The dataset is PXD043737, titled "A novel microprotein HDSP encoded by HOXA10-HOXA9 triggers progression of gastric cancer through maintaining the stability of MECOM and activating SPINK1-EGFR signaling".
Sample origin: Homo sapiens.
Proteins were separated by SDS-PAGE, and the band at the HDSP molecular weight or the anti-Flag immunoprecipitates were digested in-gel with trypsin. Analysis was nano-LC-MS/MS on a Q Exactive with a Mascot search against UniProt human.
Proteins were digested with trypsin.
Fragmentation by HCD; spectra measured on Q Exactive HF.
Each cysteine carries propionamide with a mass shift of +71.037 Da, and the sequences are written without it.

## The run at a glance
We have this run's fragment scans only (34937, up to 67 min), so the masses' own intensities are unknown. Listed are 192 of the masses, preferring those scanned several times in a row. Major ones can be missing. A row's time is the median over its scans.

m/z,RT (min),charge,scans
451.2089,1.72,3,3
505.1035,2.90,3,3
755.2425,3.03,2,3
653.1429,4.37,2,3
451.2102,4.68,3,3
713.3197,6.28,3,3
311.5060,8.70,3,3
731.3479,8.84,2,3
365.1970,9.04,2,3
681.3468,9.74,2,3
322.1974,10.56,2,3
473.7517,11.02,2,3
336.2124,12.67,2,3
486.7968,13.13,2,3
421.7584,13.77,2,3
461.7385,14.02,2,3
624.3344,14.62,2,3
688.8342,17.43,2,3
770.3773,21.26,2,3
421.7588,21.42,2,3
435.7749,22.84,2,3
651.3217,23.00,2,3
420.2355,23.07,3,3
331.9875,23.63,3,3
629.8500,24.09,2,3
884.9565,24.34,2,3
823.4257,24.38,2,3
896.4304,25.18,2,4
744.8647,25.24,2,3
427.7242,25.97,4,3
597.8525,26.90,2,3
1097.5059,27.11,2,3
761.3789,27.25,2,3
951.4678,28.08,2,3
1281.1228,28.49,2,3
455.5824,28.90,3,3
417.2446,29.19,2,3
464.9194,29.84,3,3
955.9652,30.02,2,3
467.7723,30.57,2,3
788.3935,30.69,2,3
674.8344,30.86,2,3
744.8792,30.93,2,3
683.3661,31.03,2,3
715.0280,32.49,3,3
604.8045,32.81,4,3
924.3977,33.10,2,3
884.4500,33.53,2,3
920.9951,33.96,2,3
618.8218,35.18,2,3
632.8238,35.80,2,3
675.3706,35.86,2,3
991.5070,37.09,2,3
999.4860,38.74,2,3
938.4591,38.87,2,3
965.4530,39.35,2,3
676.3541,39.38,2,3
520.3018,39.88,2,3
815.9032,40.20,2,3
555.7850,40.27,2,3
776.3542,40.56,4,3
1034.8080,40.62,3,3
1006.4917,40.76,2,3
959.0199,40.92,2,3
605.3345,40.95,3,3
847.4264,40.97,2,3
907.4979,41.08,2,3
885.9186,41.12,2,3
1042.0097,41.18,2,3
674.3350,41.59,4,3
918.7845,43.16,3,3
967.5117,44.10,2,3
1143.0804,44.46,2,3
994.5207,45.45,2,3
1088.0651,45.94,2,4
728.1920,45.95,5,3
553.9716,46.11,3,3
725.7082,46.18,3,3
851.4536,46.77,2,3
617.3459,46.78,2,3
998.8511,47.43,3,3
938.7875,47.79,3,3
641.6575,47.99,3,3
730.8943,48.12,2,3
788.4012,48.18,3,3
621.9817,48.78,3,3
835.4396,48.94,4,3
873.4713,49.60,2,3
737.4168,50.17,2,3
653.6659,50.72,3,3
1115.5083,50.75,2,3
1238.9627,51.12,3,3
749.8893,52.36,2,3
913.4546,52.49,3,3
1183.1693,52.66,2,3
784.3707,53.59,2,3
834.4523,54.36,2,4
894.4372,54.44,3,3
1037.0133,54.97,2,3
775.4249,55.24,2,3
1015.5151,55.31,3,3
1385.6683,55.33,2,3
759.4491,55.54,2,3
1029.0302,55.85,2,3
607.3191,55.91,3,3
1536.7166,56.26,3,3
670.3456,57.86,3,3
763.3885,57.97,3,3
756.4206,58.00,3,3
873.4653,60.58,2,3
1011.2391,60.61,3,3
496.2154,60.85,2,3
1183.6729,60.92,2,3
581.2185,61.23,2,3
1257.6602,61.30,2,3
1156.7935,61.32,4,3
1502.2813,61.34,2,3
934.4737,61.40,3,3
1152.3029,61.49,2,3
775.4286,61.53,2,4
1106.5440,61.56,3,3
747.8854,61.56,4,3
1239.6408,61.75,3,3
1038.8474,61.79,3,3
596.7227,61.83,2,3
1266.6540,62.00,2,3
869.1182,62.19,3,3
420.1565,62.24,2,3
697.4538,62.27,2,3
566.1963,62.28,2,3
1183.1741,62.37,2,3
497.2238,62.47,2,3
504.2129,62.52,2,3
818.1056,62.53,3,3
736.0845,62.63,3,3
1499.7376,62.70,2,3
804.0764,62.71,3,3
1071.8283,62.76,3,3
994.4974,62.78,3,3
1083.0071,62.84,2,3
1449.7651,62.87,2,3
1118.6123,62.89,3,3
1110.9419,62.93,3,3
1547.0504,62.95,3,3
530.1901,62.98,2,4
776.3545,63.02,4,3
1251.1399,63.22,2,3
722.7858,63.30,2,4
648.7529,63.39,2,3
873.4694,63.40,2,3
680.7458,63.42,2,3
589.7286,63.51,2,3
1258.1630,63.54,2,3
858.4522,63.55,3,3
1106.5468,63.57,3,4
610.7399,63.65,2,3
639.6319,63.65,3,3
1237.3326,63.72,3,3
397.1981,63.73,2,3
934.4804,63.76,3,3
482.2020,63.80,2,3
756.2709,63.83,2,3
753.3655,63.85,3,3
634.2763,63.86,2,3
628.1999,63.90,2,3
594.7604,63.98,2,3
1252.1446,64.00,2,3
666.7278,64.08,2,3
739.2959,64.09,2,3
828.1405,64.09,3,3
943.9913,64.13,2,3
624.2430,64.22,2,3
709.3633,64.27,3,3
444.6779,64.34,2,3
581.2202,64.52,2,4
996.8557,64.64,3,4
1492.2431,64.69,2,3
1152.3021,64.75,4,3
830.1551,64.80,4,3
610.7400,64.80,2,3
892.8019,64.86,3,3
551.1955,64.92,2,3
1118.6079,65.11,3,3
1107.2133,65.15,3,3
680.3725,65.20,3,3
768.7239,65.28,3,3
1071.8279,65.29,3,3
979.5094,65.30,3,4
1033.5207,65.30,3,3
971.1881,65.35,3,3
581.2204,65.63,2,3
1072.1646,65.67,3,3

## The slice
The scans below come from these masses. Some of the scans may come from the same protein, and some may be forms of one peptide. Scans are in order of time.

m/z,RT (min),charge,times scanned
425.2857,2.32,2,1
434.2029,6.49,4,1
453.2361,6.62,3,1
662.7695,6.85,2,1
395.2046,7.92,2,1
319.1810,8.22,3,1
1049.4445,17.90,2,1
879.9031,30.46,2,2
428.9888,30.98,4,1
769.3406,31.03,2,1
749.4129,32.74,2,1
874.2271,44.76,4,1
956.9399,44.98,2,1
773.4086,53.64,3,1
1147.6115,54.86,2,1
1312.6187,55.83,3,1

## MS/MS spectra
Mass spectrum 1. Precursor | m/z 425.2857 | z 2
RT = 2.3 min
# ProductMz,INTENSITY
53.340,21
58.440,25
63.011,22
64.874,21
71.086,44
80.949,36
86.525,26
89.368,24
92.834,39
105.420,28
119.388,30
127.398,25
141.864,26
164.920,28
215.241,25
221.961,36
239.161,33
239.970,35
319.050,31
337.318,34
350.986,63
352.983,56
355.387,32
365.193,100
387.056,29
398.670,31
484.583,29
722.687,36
Proposed sequence: unknown

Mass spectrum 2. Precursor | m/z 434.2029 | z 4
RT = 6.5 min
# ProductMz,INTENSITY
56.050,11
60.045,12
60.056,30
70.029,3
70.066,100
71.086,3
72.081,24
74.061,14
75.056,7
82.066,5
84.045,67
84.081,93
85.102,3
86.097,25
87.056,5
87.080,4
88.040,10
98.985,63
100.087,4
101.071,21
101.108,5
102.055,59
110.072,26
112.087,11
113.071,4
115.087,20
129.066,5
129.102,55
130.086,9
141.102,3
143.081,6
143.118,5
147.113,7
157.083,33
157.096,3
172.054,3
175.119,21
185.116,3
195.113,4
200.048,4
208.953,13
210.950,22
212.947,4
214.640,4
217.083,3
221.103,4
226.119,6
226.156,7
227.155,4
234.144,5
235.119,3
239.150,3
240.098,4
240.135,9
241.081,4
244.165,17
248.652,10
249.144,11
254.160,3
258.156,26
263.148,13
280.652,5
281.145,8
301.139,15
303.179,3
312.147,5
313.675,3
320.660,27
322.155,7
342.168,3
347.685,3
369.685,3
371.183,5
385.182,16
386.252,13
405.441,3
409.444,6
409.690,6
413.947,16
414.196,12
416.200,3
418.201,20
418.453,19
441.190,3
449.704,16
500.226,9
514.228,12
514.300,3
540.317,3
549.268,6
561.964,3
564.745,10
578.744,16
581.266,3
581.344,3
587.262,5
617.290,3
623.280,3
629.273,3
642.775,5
Proposed sequence: RPRDDEEEEQKM[Oxidation]R - near certain
Fragment assignments:
- 70.066: imm. P
- 84.081: imm. K-NH3
- 84.045: imm. E-H2O
- 102.055: imm. E
- 320.660: b5 2+
- 258.156: y2-CH4SO
- 101.071: imm. Q
- 175.119: y1
- 418.201: p-CH4SO 4+
- 418.453: p-CH4SO 4+ 13C
- 578.744: b9 2+
- 449.704: b7 2+
- 385.182: b6 2+
- 386.252: y3-CH4SO
- 263.148: b4 2+
- 514.228: b8 2+
- 112.087: imm. R-NH3
- 88.040: imm. D
- 281.145: y4-NH3 2+
- 322.155: y2
- 409.690: y6-H2O 2+
- 312.147: b5-NH3 2+
- 101.108: imm. K
- 642.775: b10 2+
- 441.190: b7-NH3 2+
- 254.160: b2
- 623.280: b5-NH3

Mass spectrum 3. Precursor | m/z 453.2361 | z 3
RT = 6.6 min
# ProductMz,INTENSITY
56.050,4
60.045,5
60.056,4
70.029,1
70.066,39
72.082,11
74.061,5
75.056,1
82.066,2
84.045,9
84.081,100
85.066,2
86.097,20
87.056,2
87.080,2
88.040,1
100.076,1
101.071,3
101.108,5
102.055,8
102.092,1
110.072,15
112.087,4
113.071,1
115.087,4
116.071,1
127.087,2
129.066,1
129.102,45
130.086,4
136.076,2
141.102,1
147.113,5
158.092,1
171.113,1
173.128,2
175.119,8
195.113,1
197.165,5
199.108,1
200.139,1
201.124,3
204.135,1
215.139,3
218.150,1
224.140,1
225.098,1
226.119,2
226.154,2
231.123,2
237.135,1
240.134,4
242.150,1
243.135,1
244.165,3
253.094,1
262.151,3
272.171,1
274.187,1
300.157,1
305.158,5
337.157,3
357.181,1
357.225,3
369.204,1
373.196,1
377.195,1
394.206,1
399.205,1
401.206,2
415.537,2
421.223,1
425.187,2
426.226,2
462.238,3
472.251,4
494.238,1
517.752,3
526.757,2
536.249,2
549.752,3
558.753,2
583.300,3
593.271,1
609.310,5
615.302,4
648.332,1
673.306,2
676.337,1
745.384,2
Proposed sequence: KIEGEKHDM[Oxidation]VR - near certain
Fragment assignments:
- 84.081: imm. K-NH3
- 86.097: imm. L/I
- 110.072: imm. H
- 72.082: imm. V
- 84.045: imm. E-H2O
- 175.119: y1
- 102.055: imm. E
- 305.158: y5-CH4SO 2+
- 609.310: y5-CH4SO
- 101.108: a1
- 112.087: imm. R-NH3
- 615.302: y10 2+
- 472.251: y4-CH4SO
- 337.157: y5 2+
- 583.300: y10-CH4SO 2+
- 549.752: y9-H2O 2+
- 357.225: y3-CH4SO
- 462.238: y8-CH4SO 2+
- 673.306: y5
- 536.249: y4
- 526.757: y9-CH4SO 2+
- 558.753: y9 2+
- 401.206: y6 2+
- 158.092: y1-NH3
- 88.040: imm. D
- 494.238: y8 2+
- 421.223: y3
- 274.187: y2
- 369.204: y6-CH4SO 2+

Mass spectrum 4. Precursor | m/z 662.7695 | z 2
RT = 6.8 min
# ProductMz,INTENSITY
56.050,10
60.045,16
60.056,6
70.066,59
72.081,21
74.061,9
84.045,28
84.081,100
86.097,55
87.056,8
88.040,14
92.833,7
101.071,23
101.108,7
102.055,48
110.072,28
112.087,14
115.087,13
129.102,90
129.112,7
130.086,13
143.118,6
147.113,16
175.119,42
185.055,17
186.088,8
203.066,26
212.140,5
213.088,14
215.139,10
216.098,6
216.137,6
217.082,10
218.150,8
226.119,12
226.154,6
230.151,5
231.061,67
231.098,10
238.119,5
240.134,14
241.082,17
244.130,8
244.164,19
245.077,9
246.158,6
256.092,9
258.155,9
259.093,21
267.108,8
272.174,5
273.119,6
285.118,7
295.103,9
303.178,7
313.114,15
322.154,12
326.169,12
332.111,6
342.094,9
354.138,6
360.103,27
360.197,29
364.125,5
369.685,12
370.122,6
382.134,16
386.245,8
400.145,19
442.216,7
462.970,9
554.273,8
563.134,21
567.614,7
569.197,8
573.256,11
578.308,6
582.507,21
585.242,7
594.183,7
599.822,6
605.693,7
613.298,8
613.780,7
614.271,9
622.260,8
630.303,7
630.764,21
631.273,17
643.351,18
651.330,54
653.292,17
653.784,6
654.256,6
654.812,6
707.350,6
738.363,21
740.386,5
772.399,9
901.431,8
Proposed sequence: DDEEEEQKM[Oxidation]R - very likely
Fragment assignments:
- 84.081: imm. K-NH3
- 231.061: b2
- 102.055: imm. E
- 175.119: y1
- 84.045: imm. E-H2O
- 360.103: b3
- 203.066: a2
- 101.071: imm. Q
- 643.351: y5-CH4SO
- 88.040: a1
- 112.087: imm. R-NH3
- 322.154: y2
- 772.399: y6-CH4SO
- 258.155: y2-CH4SO
- 342.094: b3-H2O
- 901.431: y7-CH4SO
- 129.112: imm. R
- 101.108: imm. K
- 332.111: a3
- 578.308: y4
- 654.256: p-NH3 2+
- 707.350: y5

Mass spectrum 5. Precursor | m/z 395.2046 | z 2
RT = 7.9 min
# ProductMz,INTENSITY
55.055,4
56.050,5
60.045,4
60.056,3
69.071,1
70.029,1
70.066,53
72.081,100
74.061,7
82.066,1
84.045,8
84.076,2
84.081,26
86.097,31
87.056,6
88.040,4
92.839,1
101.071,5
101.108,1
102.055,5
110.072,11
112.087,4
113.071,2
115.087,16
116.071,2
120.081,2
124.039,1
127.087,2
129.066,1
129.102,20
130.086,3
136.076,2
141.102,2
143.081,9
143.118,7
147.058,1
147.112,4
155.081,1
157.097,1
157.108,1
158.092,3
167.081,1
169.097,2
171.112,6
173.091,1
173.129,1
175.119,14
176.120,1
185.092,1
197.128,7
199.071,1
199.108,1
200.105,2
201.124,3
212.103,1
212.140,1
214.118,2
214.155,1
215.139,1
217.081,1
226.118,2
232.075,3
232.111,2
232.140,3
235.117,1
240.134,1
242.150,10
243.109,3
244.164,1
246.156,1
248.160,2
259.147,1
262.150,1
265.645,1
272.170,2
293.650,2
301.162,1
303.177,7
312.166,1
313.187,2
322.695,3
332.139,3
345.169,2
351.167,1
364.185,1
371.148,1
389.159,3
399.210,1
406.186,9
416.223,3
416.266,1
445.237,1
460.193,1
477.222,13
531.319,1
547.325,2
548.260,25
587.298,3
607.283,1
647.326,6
Proposed sequence: AAVAAGCR - near certain
Fragment assignments:
- 72.081: imm. V
- 548.260: y5
- 115.087: a2
- 175.119: y1
- 477.222: y4
- 242.150: b3
- 143.081: b2
- 406.186: y3
- 143.118: AV-CO internal
- 647.326: y6
- 171.112: AV internal
- 101.071: AG-CO internal
- 112.087: imm. R-NH3
- 158.092: y1-NH3
- 332.139: y2-NH3
- 389.159: y3-NH3
- 232.075: GC internal
- 313.187: b4
- 214.155: a3
- 129.066: AG internal
- 157.108: y1-H2O
- 460.193: y4-NH3
- 176.120: y1 13C

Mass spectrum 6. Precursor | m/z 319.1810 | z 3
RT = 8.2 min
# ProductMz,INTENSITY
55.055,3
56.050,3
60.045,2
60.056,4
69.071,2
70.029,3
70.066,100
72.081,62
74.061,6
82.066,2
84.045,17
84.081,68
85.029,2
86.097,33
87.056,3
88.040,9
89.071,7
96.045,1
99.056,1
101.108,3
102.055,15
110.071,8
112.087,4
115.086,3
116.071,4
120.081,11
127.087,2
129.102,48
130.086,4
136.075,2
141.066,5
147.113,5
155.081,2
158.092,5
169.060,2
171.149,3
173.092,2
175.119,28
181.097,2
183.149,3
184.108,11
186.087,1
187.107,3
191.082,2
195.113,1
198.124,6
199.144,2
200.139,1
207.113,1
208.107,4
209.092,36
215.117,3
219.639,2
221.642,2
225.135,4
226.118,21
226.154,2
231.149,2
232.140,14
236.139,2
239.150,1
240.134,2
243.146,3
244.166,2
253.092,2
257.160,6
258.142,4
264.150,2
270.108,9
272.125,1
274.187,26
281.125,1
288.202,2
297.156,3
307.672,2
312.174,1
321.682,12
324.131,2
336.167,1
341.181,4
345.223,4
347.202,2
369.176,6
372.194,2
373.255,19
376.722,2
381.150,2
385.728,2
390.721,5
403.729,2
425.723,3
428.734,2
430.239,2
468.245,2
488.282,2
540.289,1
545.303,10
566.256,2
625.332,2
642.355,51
Proposed sequence: ANKPGDVVR - near certain
Fragment assignments:
- 70.066: imm. P
- 84.081: imm. K-NH3
- 72.081: imm. V
- 642.355: y6
- 175.119: y1
- 274.187: y2
- 226.118: b5-NH3 2+
- 373.255: y3
- 321.682: y6 2+
- 545.303: y5
- 270.108: PGD internal
- 88.040: imm. D
- 369.176: PGDV internal
- 257.160: y2-NH3
- 158.092: a2
- 112.087: imm. R-NH3
- 87.056: imm. N
- 101.108: imm. K
- 243.146: NK internal
- 171.149: VV-CO internal
- 297.156: b3-NH3
- 625.332: y6-NH3
- 488.282: y4
- 155.081: PG internal
- 385.728: y7 2+
- 566.256: b6-NH3
- 468.245: PGDVV internal
- 169.060: b2-NH3
- 199.144: VV internal
- 264.150: y5-H2O 2+
- 127.087: PG-CO internal
- 376.722: y7-H2O 2+
- 226.154: KP internal
- 272.125: GDV internal
- 186.087: b2

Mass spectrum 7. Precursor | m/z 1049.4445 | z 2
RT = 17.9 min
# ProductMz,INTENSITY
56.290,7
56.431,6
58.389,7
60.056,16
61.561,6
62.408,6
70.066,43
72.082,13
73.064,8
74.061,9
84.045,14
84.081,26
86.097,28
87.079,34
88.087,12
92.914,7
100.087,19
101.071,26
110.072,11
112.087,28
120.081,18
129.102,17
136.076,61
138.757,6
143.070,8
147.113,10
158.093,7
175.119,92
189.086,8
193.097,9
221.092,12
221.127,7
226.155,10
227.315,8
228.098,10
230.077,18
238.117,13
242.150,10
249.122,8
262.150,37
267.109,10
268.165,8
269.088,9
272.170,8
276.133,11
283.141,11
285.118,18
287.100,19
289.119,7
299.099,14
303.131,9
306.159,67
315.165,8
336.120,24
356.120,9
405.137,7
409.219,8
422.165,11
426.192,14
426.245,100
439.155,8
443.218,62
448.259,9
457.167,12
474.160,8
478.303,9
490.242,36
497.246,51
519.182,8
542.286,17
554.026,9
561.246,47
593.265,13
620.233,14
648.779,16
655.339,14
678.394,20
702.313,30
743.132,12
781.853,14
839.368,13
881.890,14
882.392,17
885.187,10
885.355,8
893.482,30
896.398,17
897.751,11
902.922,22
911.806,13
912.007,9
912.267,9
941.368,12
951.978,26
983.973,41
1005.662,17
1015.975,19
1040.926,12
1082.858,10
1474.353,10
Proposed sequence: YGDGGSSFQSTTGHCVHMR - very likely
Fragment assignments:
- 175.119: y1
- 306.159: y2
- 443.218: y3
- 136.076: imm. Y
- 112.087: imm. R-NH3
- 101.071: imm. Q
- 336.120: b3
- 287.100: GDGG internal
- 120.081: imm. F
- 230.077: GDG internal
- 542.286: y4
- 882.392: y16 2+ 13C
- 881.890: y16 2+
- 426.192: y3-NH3
- 84.045: imm. Q-NH3
- 72.082: imm. V
- 1040.926: p-NH3 2+
- 221.092: b2
- 110.072: imm. H
- 74.061: imm. T
- 193.097: a2
- 519.182: b6-H2O
- 158.093: y1-NH3

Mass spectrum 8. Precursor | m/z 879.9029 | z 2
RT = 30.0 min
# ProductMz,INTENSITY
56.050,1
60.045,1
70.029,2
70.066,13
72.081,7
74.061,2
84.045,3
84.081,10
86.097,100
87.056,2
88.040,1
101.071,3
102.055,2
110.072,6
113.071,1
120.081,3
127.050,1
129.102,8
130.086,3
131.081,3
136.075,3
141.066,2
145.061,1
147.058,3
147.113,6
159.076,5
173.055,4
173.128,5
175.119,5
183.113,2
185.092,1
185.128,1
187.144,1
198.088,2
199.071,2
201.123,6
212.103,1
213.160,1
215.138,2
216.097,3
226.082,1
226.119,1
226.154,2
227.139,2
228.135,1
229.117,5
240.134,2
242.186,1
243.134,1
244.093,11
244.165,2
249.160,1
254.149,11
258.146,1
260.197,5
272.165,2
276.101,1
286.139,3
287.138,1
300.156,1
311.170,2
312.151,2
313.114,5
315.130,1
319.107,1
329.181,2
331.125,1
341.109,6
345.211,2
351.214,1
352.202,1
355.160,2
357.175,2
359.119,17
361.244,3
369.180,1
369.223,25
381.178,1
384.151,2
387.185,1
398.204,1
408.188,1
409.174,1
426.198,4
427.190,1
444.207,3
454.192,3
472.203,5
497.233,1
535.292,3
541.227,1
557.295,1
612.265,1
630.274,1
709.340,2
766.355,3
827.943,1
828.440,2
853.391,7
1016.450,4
Proposed sequence: ASLN[Deamidated]GADIYSGCCTLK - near certain
Fragment assignments:
- 86.097: imm. L/I
- 359.119: N[Deamidated]GAD internal
- 254.149: b3-H2O
- 244.093: N[Deamidated]GA internal
- 84.081: imm. K-NH3
- 129.102: y1-H2O
- 853.391: y7
- 201.123: SL internal
- 147.113: y1
- 159.076: b2
- 229.117: LN[Deamidated] internal
- 173.128: SL-CO internal
- 260.197: y2
- 1016.450: y8
- 426.198: b5-H2O
- 173.055: N[Deamidated]G internal
- 136.075: imm. Y
- 361.244: y3
- 535.292: y4
- 766.355: y6
- 130.086: y1-NH3
- 444.207: b5
- 286.139: LN[Deamidated]G internal
- 131.081: a2
- 244.165: a3
- 183.113: SL-H2O internal
- 74.061: imm. T
- 709.340: y5
- 215.138: TL internal
- 357.175: LN[Deamidated]GA internal
- 141.066: b2-H2O
- 272.165: b3
- 60.045: imm. S
- 127.050: SG-H2O internal
- 612.265: b7-H2O
- 300.156: ADI internal
- 319.107: SGC internal
- 145.061: SG internal
- 630.274: b7
- 242.186: y2-H2O
- 497.233: b6-H2O
- 187.144: TL-CO internal
- 276.101: CT internal
- 387.185: b4
- 369.180: b4-H2O
- 88.040: imm. D

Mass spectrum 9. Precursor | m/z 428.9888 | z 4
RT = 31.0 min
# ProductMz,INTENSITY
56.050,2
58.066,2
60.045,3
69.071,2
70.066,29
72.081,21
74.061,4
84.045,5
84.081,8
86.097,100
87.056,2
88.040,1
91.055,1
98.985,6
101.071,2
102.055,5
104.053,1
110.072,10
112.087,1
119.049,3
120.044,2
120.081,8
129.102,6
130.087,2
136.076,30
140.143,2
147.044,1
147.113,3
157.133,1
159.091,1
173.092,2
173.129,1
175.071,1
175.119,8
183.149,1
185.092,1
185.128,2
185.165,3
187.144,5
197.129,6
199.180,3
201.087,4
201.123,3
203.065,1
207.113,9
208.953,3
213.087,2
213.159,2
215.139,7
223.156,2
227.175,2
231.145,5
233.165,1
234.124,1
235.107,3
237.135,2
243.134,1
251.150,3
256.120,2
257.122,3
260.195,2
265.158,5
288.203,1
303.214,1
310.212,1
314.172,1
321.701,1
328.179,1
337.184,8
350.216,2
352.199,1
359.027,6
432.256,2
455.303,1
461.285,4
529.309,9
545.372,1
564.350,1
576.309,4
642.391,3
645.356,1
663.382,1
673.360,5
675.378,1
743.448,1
Proposed sequence: YAEIVHLTLPDGTKR - very likely
Fragment assignments:
- 86.097: imm. L/I
- 136.076: imm. Y
- 70.066: imm. P
- 72.081: imm. V
- 110.072: imm. H
- 207.113: a2
- 337.184: y6 2+
- 175.119: y1
- 84.081: imm. K-NH3
- 215.139: LT internal
- 197.129: LT-H2O internal
- 673.360: y6
- 187.144: LT-CO internal
- 102.055: imm. E
- 84.045: imm. E-H2O
- 231.145: y4 2+
- 576.309: b5
- 74.061: imm. T
- 201.087: AE internal
- 461.285: y4
- 235.107: b2
- 251.150: HL internal
- 185.165: IV-CO internal
- 173.092: AE-CO internal
- 237.135: VH internal
- 213.087: PD internal
- 350.216: IVH internal
- 223.156: HL-CO internal
- 213.159: IV internal
- 88.040: imm. D
- 328.179: y6-H2O 2+
- 243.134: EI internal
- 112.087: imm. R-NH3
- 314.172: AEI internal
- 303.214: y2
- 352.199: HLT internal
- 185.092: PD-CO internal

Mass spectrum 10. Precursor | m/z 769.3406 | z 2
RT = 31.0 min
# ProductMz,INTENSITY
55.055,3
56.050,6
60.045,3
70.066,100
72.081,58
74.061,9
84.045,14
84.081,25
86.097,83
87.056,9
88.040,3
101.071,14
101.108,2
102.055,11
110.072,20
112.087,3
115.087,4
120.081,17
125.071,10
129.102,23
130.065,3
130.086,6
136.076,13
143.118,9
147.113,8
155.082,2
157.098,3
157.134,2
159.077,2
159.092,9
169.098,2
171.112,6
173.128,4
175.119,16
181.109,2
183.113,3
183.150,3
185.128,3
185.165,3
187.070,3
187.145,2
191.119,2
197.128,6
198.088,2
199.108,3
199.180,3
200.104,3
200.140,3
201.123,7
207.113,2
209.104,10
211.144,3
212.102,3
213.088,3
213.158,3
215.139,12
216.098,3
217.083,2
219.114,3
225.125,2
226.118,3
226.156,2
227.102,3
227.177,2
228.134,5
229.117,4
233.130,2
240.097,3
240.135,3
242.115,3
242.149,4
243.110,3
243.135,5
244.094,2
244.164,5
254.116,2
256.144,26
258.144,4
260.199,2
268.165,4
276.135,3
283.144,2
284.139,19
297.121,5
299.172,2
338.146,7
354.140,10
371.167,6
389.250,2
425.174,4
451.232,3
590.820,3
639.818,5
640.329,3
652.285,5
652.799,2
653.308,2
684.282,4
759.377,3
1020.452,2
Proposed sequence: GLPWSCSADEVM[Oxidation]R - likely
Fragment assignments:
- 70.066: imm. P
- 86.097: imm. L/I
- 72.081: imm. V
- 175.119: y1
- 84.045: imm. E-H2O
- 102.055: imm. E
- 143.118: a2
- 159.092: imm. W
- 171.112: b2
- 684.282: y11 2+
- 268.165: b3
- 60.045: imm. S
- 88.040: imm. D
- 112.087: imm. R-NH3

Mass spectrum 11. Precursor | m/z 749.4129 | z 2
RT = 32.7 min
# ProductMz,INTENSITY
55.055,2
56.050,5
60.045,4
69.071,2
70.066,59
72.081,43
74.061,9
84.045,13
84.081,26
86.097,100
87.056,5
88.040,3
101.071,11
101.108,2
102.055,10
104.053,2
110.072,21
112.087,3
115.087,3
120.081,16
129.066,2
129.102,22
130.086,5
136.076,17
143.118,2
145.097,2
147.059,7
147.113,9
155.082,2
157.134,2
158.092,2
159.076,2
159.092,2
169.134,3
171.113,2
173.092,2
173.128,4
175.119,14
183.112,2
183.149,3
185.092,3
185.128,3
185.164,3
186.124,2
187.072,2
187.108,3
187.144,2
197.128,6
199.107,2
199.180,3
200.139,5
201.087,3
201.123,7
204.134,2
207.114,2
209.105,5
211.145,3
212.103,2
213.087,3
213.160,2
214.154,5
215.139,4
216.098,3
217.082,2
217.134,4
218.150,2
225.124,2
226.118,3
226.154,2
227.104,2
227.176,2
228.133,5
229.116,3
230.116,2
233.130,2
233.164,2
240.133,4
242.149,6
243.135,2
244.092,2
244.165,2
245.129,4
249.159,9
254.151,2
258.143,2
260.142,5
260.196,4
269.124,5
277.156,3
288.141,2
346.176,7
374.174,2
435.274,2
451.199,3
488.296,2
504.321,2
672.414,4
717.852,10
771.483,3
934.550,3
Proposed sequence: LYCIYVAIGQKR - near certain
Fragment assignments:
- 86.097: imm. L/I
- 72.081: imm. V
- 84.081: imm. K-NH3
- 136.076: imm. Y
- 175.119: y1
- 84.045: imm. Q-NH3
- 101.071: imm. Q
- 249.159: a2
- 242.149: AIG internal
- 672.414: y6
- 451.199: b3
- 277.156: b2
- 771.483: y7
- 934.550: y8
- 112.087: imm. R-NH3
- 158.092: y1-NH3
- 488.296: y4
- 101.108: imm. K

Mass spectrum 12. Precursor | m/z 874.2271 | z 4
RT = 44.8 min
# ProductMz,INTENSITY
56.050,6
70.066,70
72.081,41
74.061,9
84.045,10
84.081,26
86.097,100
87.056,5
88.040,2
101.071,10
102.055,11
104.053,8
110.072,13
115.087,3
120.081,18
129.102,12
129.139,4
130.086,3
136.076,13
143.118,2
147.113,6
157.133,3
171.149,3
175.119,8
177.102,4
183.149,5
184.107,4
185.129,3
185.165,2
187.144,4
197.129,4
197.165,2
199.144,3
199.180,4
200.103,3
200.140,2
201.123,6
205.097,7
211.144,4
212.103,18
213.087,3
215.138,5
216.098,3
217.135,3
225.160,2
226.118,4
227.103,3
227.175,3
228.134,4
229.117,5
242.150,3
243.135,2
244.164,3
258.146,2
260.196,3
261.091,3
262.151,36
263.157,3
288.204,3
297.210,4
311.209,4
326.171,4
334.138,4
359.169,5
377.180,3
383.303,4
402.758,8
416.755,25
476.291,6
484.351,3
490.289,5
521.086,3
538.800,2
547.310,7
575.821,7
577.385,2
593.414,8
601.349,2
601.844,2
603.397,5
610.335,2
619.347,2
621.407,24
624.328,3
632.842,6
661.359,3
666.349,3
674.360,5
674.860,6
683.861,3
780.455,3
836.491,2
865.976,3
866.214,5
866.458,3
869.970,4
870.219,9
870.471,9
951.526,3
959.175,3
Proposed sequence: not identified

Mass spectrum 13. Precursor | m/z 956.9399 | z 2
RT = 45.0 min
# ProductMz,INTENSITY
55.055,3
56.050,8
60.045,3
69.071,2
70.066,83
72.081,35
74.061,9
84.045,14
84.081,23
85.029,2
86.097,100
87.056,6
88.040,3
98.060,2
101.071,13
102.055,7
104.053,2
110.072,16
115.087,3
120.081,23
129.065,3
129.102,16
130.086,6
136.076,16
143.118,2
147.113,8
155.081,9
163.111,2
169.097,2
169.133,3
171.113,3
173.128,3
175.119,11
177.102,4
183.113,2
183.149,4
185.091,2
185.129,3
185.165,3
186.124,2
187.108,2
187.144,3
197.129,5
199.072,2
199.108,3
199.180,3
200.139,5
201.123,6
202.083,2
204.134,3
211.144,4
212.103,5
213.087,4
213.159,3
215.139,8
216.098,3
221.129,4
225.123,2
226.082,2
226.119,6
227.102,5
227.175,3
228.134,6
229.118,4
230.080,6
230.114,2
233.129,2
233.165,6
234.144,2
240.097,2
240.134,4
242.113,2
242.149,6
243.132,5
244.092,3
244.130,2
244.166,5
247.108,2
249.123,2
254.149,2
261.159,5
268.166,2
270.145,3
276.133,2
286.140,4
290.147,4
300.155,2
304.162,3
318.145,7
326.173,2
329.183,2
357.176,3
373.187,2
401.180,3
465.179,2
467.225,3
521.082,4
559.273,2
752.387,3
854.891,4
Proposed sequence: no peptide assigned

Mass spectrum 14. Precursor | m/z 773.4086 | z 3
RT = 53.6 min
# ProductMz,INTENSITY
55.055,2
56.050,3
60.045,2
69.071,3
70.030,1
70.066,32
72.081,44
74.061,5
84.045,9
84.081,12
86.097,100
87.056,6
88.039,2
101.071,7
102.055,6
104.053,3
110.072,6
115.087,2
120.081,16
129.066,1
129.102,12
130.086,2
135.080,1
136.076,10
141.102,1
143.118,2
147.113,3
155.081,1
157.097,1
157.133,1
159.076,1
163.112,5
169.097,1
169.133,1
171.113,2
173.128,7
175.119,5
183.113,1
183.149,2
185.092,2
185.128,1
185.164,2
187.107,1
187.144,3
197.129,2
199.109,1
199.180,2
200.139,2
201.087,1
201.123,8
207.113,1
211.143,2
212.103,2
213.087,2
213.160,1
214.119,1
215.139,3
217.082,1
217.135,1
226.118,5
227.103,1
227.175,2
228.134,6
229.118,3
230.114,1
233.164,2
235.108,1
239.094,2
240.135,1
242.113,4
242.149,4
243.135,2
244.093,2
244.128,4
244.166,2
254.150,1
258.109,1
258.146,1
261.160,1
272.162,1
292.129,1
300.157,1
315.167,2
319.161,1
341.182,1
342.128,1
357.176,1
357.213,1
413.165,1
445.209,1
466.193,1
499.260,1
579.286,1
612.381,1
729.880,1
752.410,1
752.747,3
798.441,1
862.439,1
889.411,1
Proposed sequence: unidentified

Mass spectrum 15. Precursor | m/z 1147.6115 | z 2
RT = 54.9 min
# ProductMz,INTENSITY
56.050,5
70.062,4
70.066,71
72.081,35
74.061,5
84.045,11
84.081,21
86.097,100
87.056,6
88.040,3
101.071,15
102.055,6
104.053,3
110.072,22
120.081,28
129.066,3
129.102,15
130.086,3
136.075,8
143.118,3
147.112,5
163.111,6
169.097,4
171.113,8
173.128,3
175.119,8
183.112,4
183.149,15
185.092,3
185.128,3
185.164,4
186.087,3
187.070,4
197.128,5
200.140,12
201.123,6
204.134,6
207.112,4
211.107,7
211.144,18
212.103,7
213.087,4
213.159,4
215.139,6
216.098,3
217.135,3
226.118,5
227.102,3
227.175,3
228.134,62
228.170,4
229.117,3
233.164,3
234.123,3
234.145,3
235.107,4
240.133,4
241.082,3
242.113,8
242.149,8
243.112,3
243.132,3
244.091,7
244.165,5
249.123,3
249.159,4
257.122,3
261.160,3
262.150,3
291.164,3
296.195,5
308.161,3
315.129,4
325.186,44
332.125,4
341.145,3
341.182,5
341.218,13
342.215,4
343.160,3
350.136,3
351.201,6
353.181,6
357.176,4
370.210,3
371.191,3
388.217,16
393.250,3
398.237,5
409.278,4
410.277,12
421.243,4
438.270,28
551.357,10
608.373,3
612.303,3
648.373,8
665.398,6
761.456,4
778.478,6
Proposed sequence: LNLPINIIGLAPLCENM[Oxidation]PSGK - near certain
Fragment assignments:
- 86.097: imm. L/I
- 70.066: imm. P
- 228.134: b2
- 325.186: NLP internal
- 438.270: b4
- 84.081: imm. K-NH3
- 211.144: LP internal
- 388.217: y4
- 183.149: LP-CO internal
- 129.102: y1-H2O
- 341.218: b3
- 410.277: a4
- 200.140: a2
- 84.045: imm. E-H2O
- 551.357: b5
- 242.149: GLA internal
- 171.113: IG internal
- 242.113: PSG internal
- 648.373: b6-NH3
- 244.091: EN internal
- 211.107: b2-NH3
- 102.055: imm. E
- 87.056: imm. N
- 204.134: y2
- 665.398: b6
- 778.478: b7
- 398.237: NIIG internal
- 147.112: y1
- 332.125: M[Oxidation]PS internal
- 761.456: b7-NH3
- 421.243: b4-NH3
- 169.097: AP internal
- 130.086: y1-NH3
- 216.098: EN-CO internal
- 185.128: LA internal
- 291.164: y3
- 370.210: y4-H2O
- 143.118: IG-CO internal
- 608.373: PINIIG internal
- 227.175: II internal
- 185.092: PS internal
- 104.053: imm. M
- 371.191: y4-NH3

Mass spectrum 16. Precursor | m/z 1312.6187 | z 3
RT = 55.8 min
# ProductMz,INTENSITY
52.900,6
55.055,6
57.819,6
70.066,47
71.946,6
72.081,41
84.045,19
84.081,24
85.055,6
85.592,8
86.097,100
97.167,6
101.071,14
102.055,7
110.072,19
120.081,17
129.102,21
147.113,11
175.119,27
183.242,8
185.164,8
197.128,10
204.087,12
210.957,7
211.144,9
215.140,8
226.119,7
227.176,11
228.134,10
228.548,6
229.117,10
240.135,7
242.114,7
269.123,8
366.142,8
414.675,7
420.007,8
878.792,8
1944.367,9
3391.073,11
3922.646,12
Proposed sequence: unidentified

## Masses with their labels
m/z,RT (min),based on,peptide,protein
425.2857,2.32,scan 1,no label,-
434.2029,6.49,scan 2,RPRDDEEEEQKM[Oxidation]R,CTNNBL1
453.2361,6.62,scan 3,KIEGEKHDM[Oxidation]VR,CTNNBL1
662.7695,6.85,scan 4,DDEEEEQKM[Oxidation]R,CTNNBL1
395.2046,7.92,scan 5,AAVAAGCR,LAP3
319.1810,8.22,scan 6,ANKPGDVVR,LAP3
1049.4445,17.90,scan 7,YGDGGSSFQSTTGHCVHMR,HNRNPH2
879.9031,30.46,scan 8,ASLN[Deamidated]GADIYSGCCTLK,HNRNPL
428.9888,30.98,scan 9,YAEIVHLTLPDGTKR,ATP6V1B2
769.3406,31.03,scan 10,GLPWSCSADEVM[Oxidation]R (uncertain),"HNRNPH2, if the peptide is right"
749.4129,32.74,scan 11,LYCIYVAIGQKR,ATP5F1A
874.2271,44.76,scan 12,no label,-
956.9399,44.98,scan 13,no label,-
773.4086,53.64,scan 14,no label,-
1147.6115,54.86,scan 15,LNLPINIIGLAPLCENM[Oxidation]PSGK,LAP3
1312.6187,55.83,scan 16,no label,-

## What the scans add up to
- Scans 2, 3 and 4: 3 peptides of Beta-catenin-like protein 1 (CTNNBL1, Q8WYA6). These scans cover residues 17-29 and 458-468 of its 563 residues.
- Scans 5, 6 and 15: 3 peptides of Cytosol aminopeptidase (LAP3, P28838). These scans cover residues 123-130 and 322-351 of its 519 residues.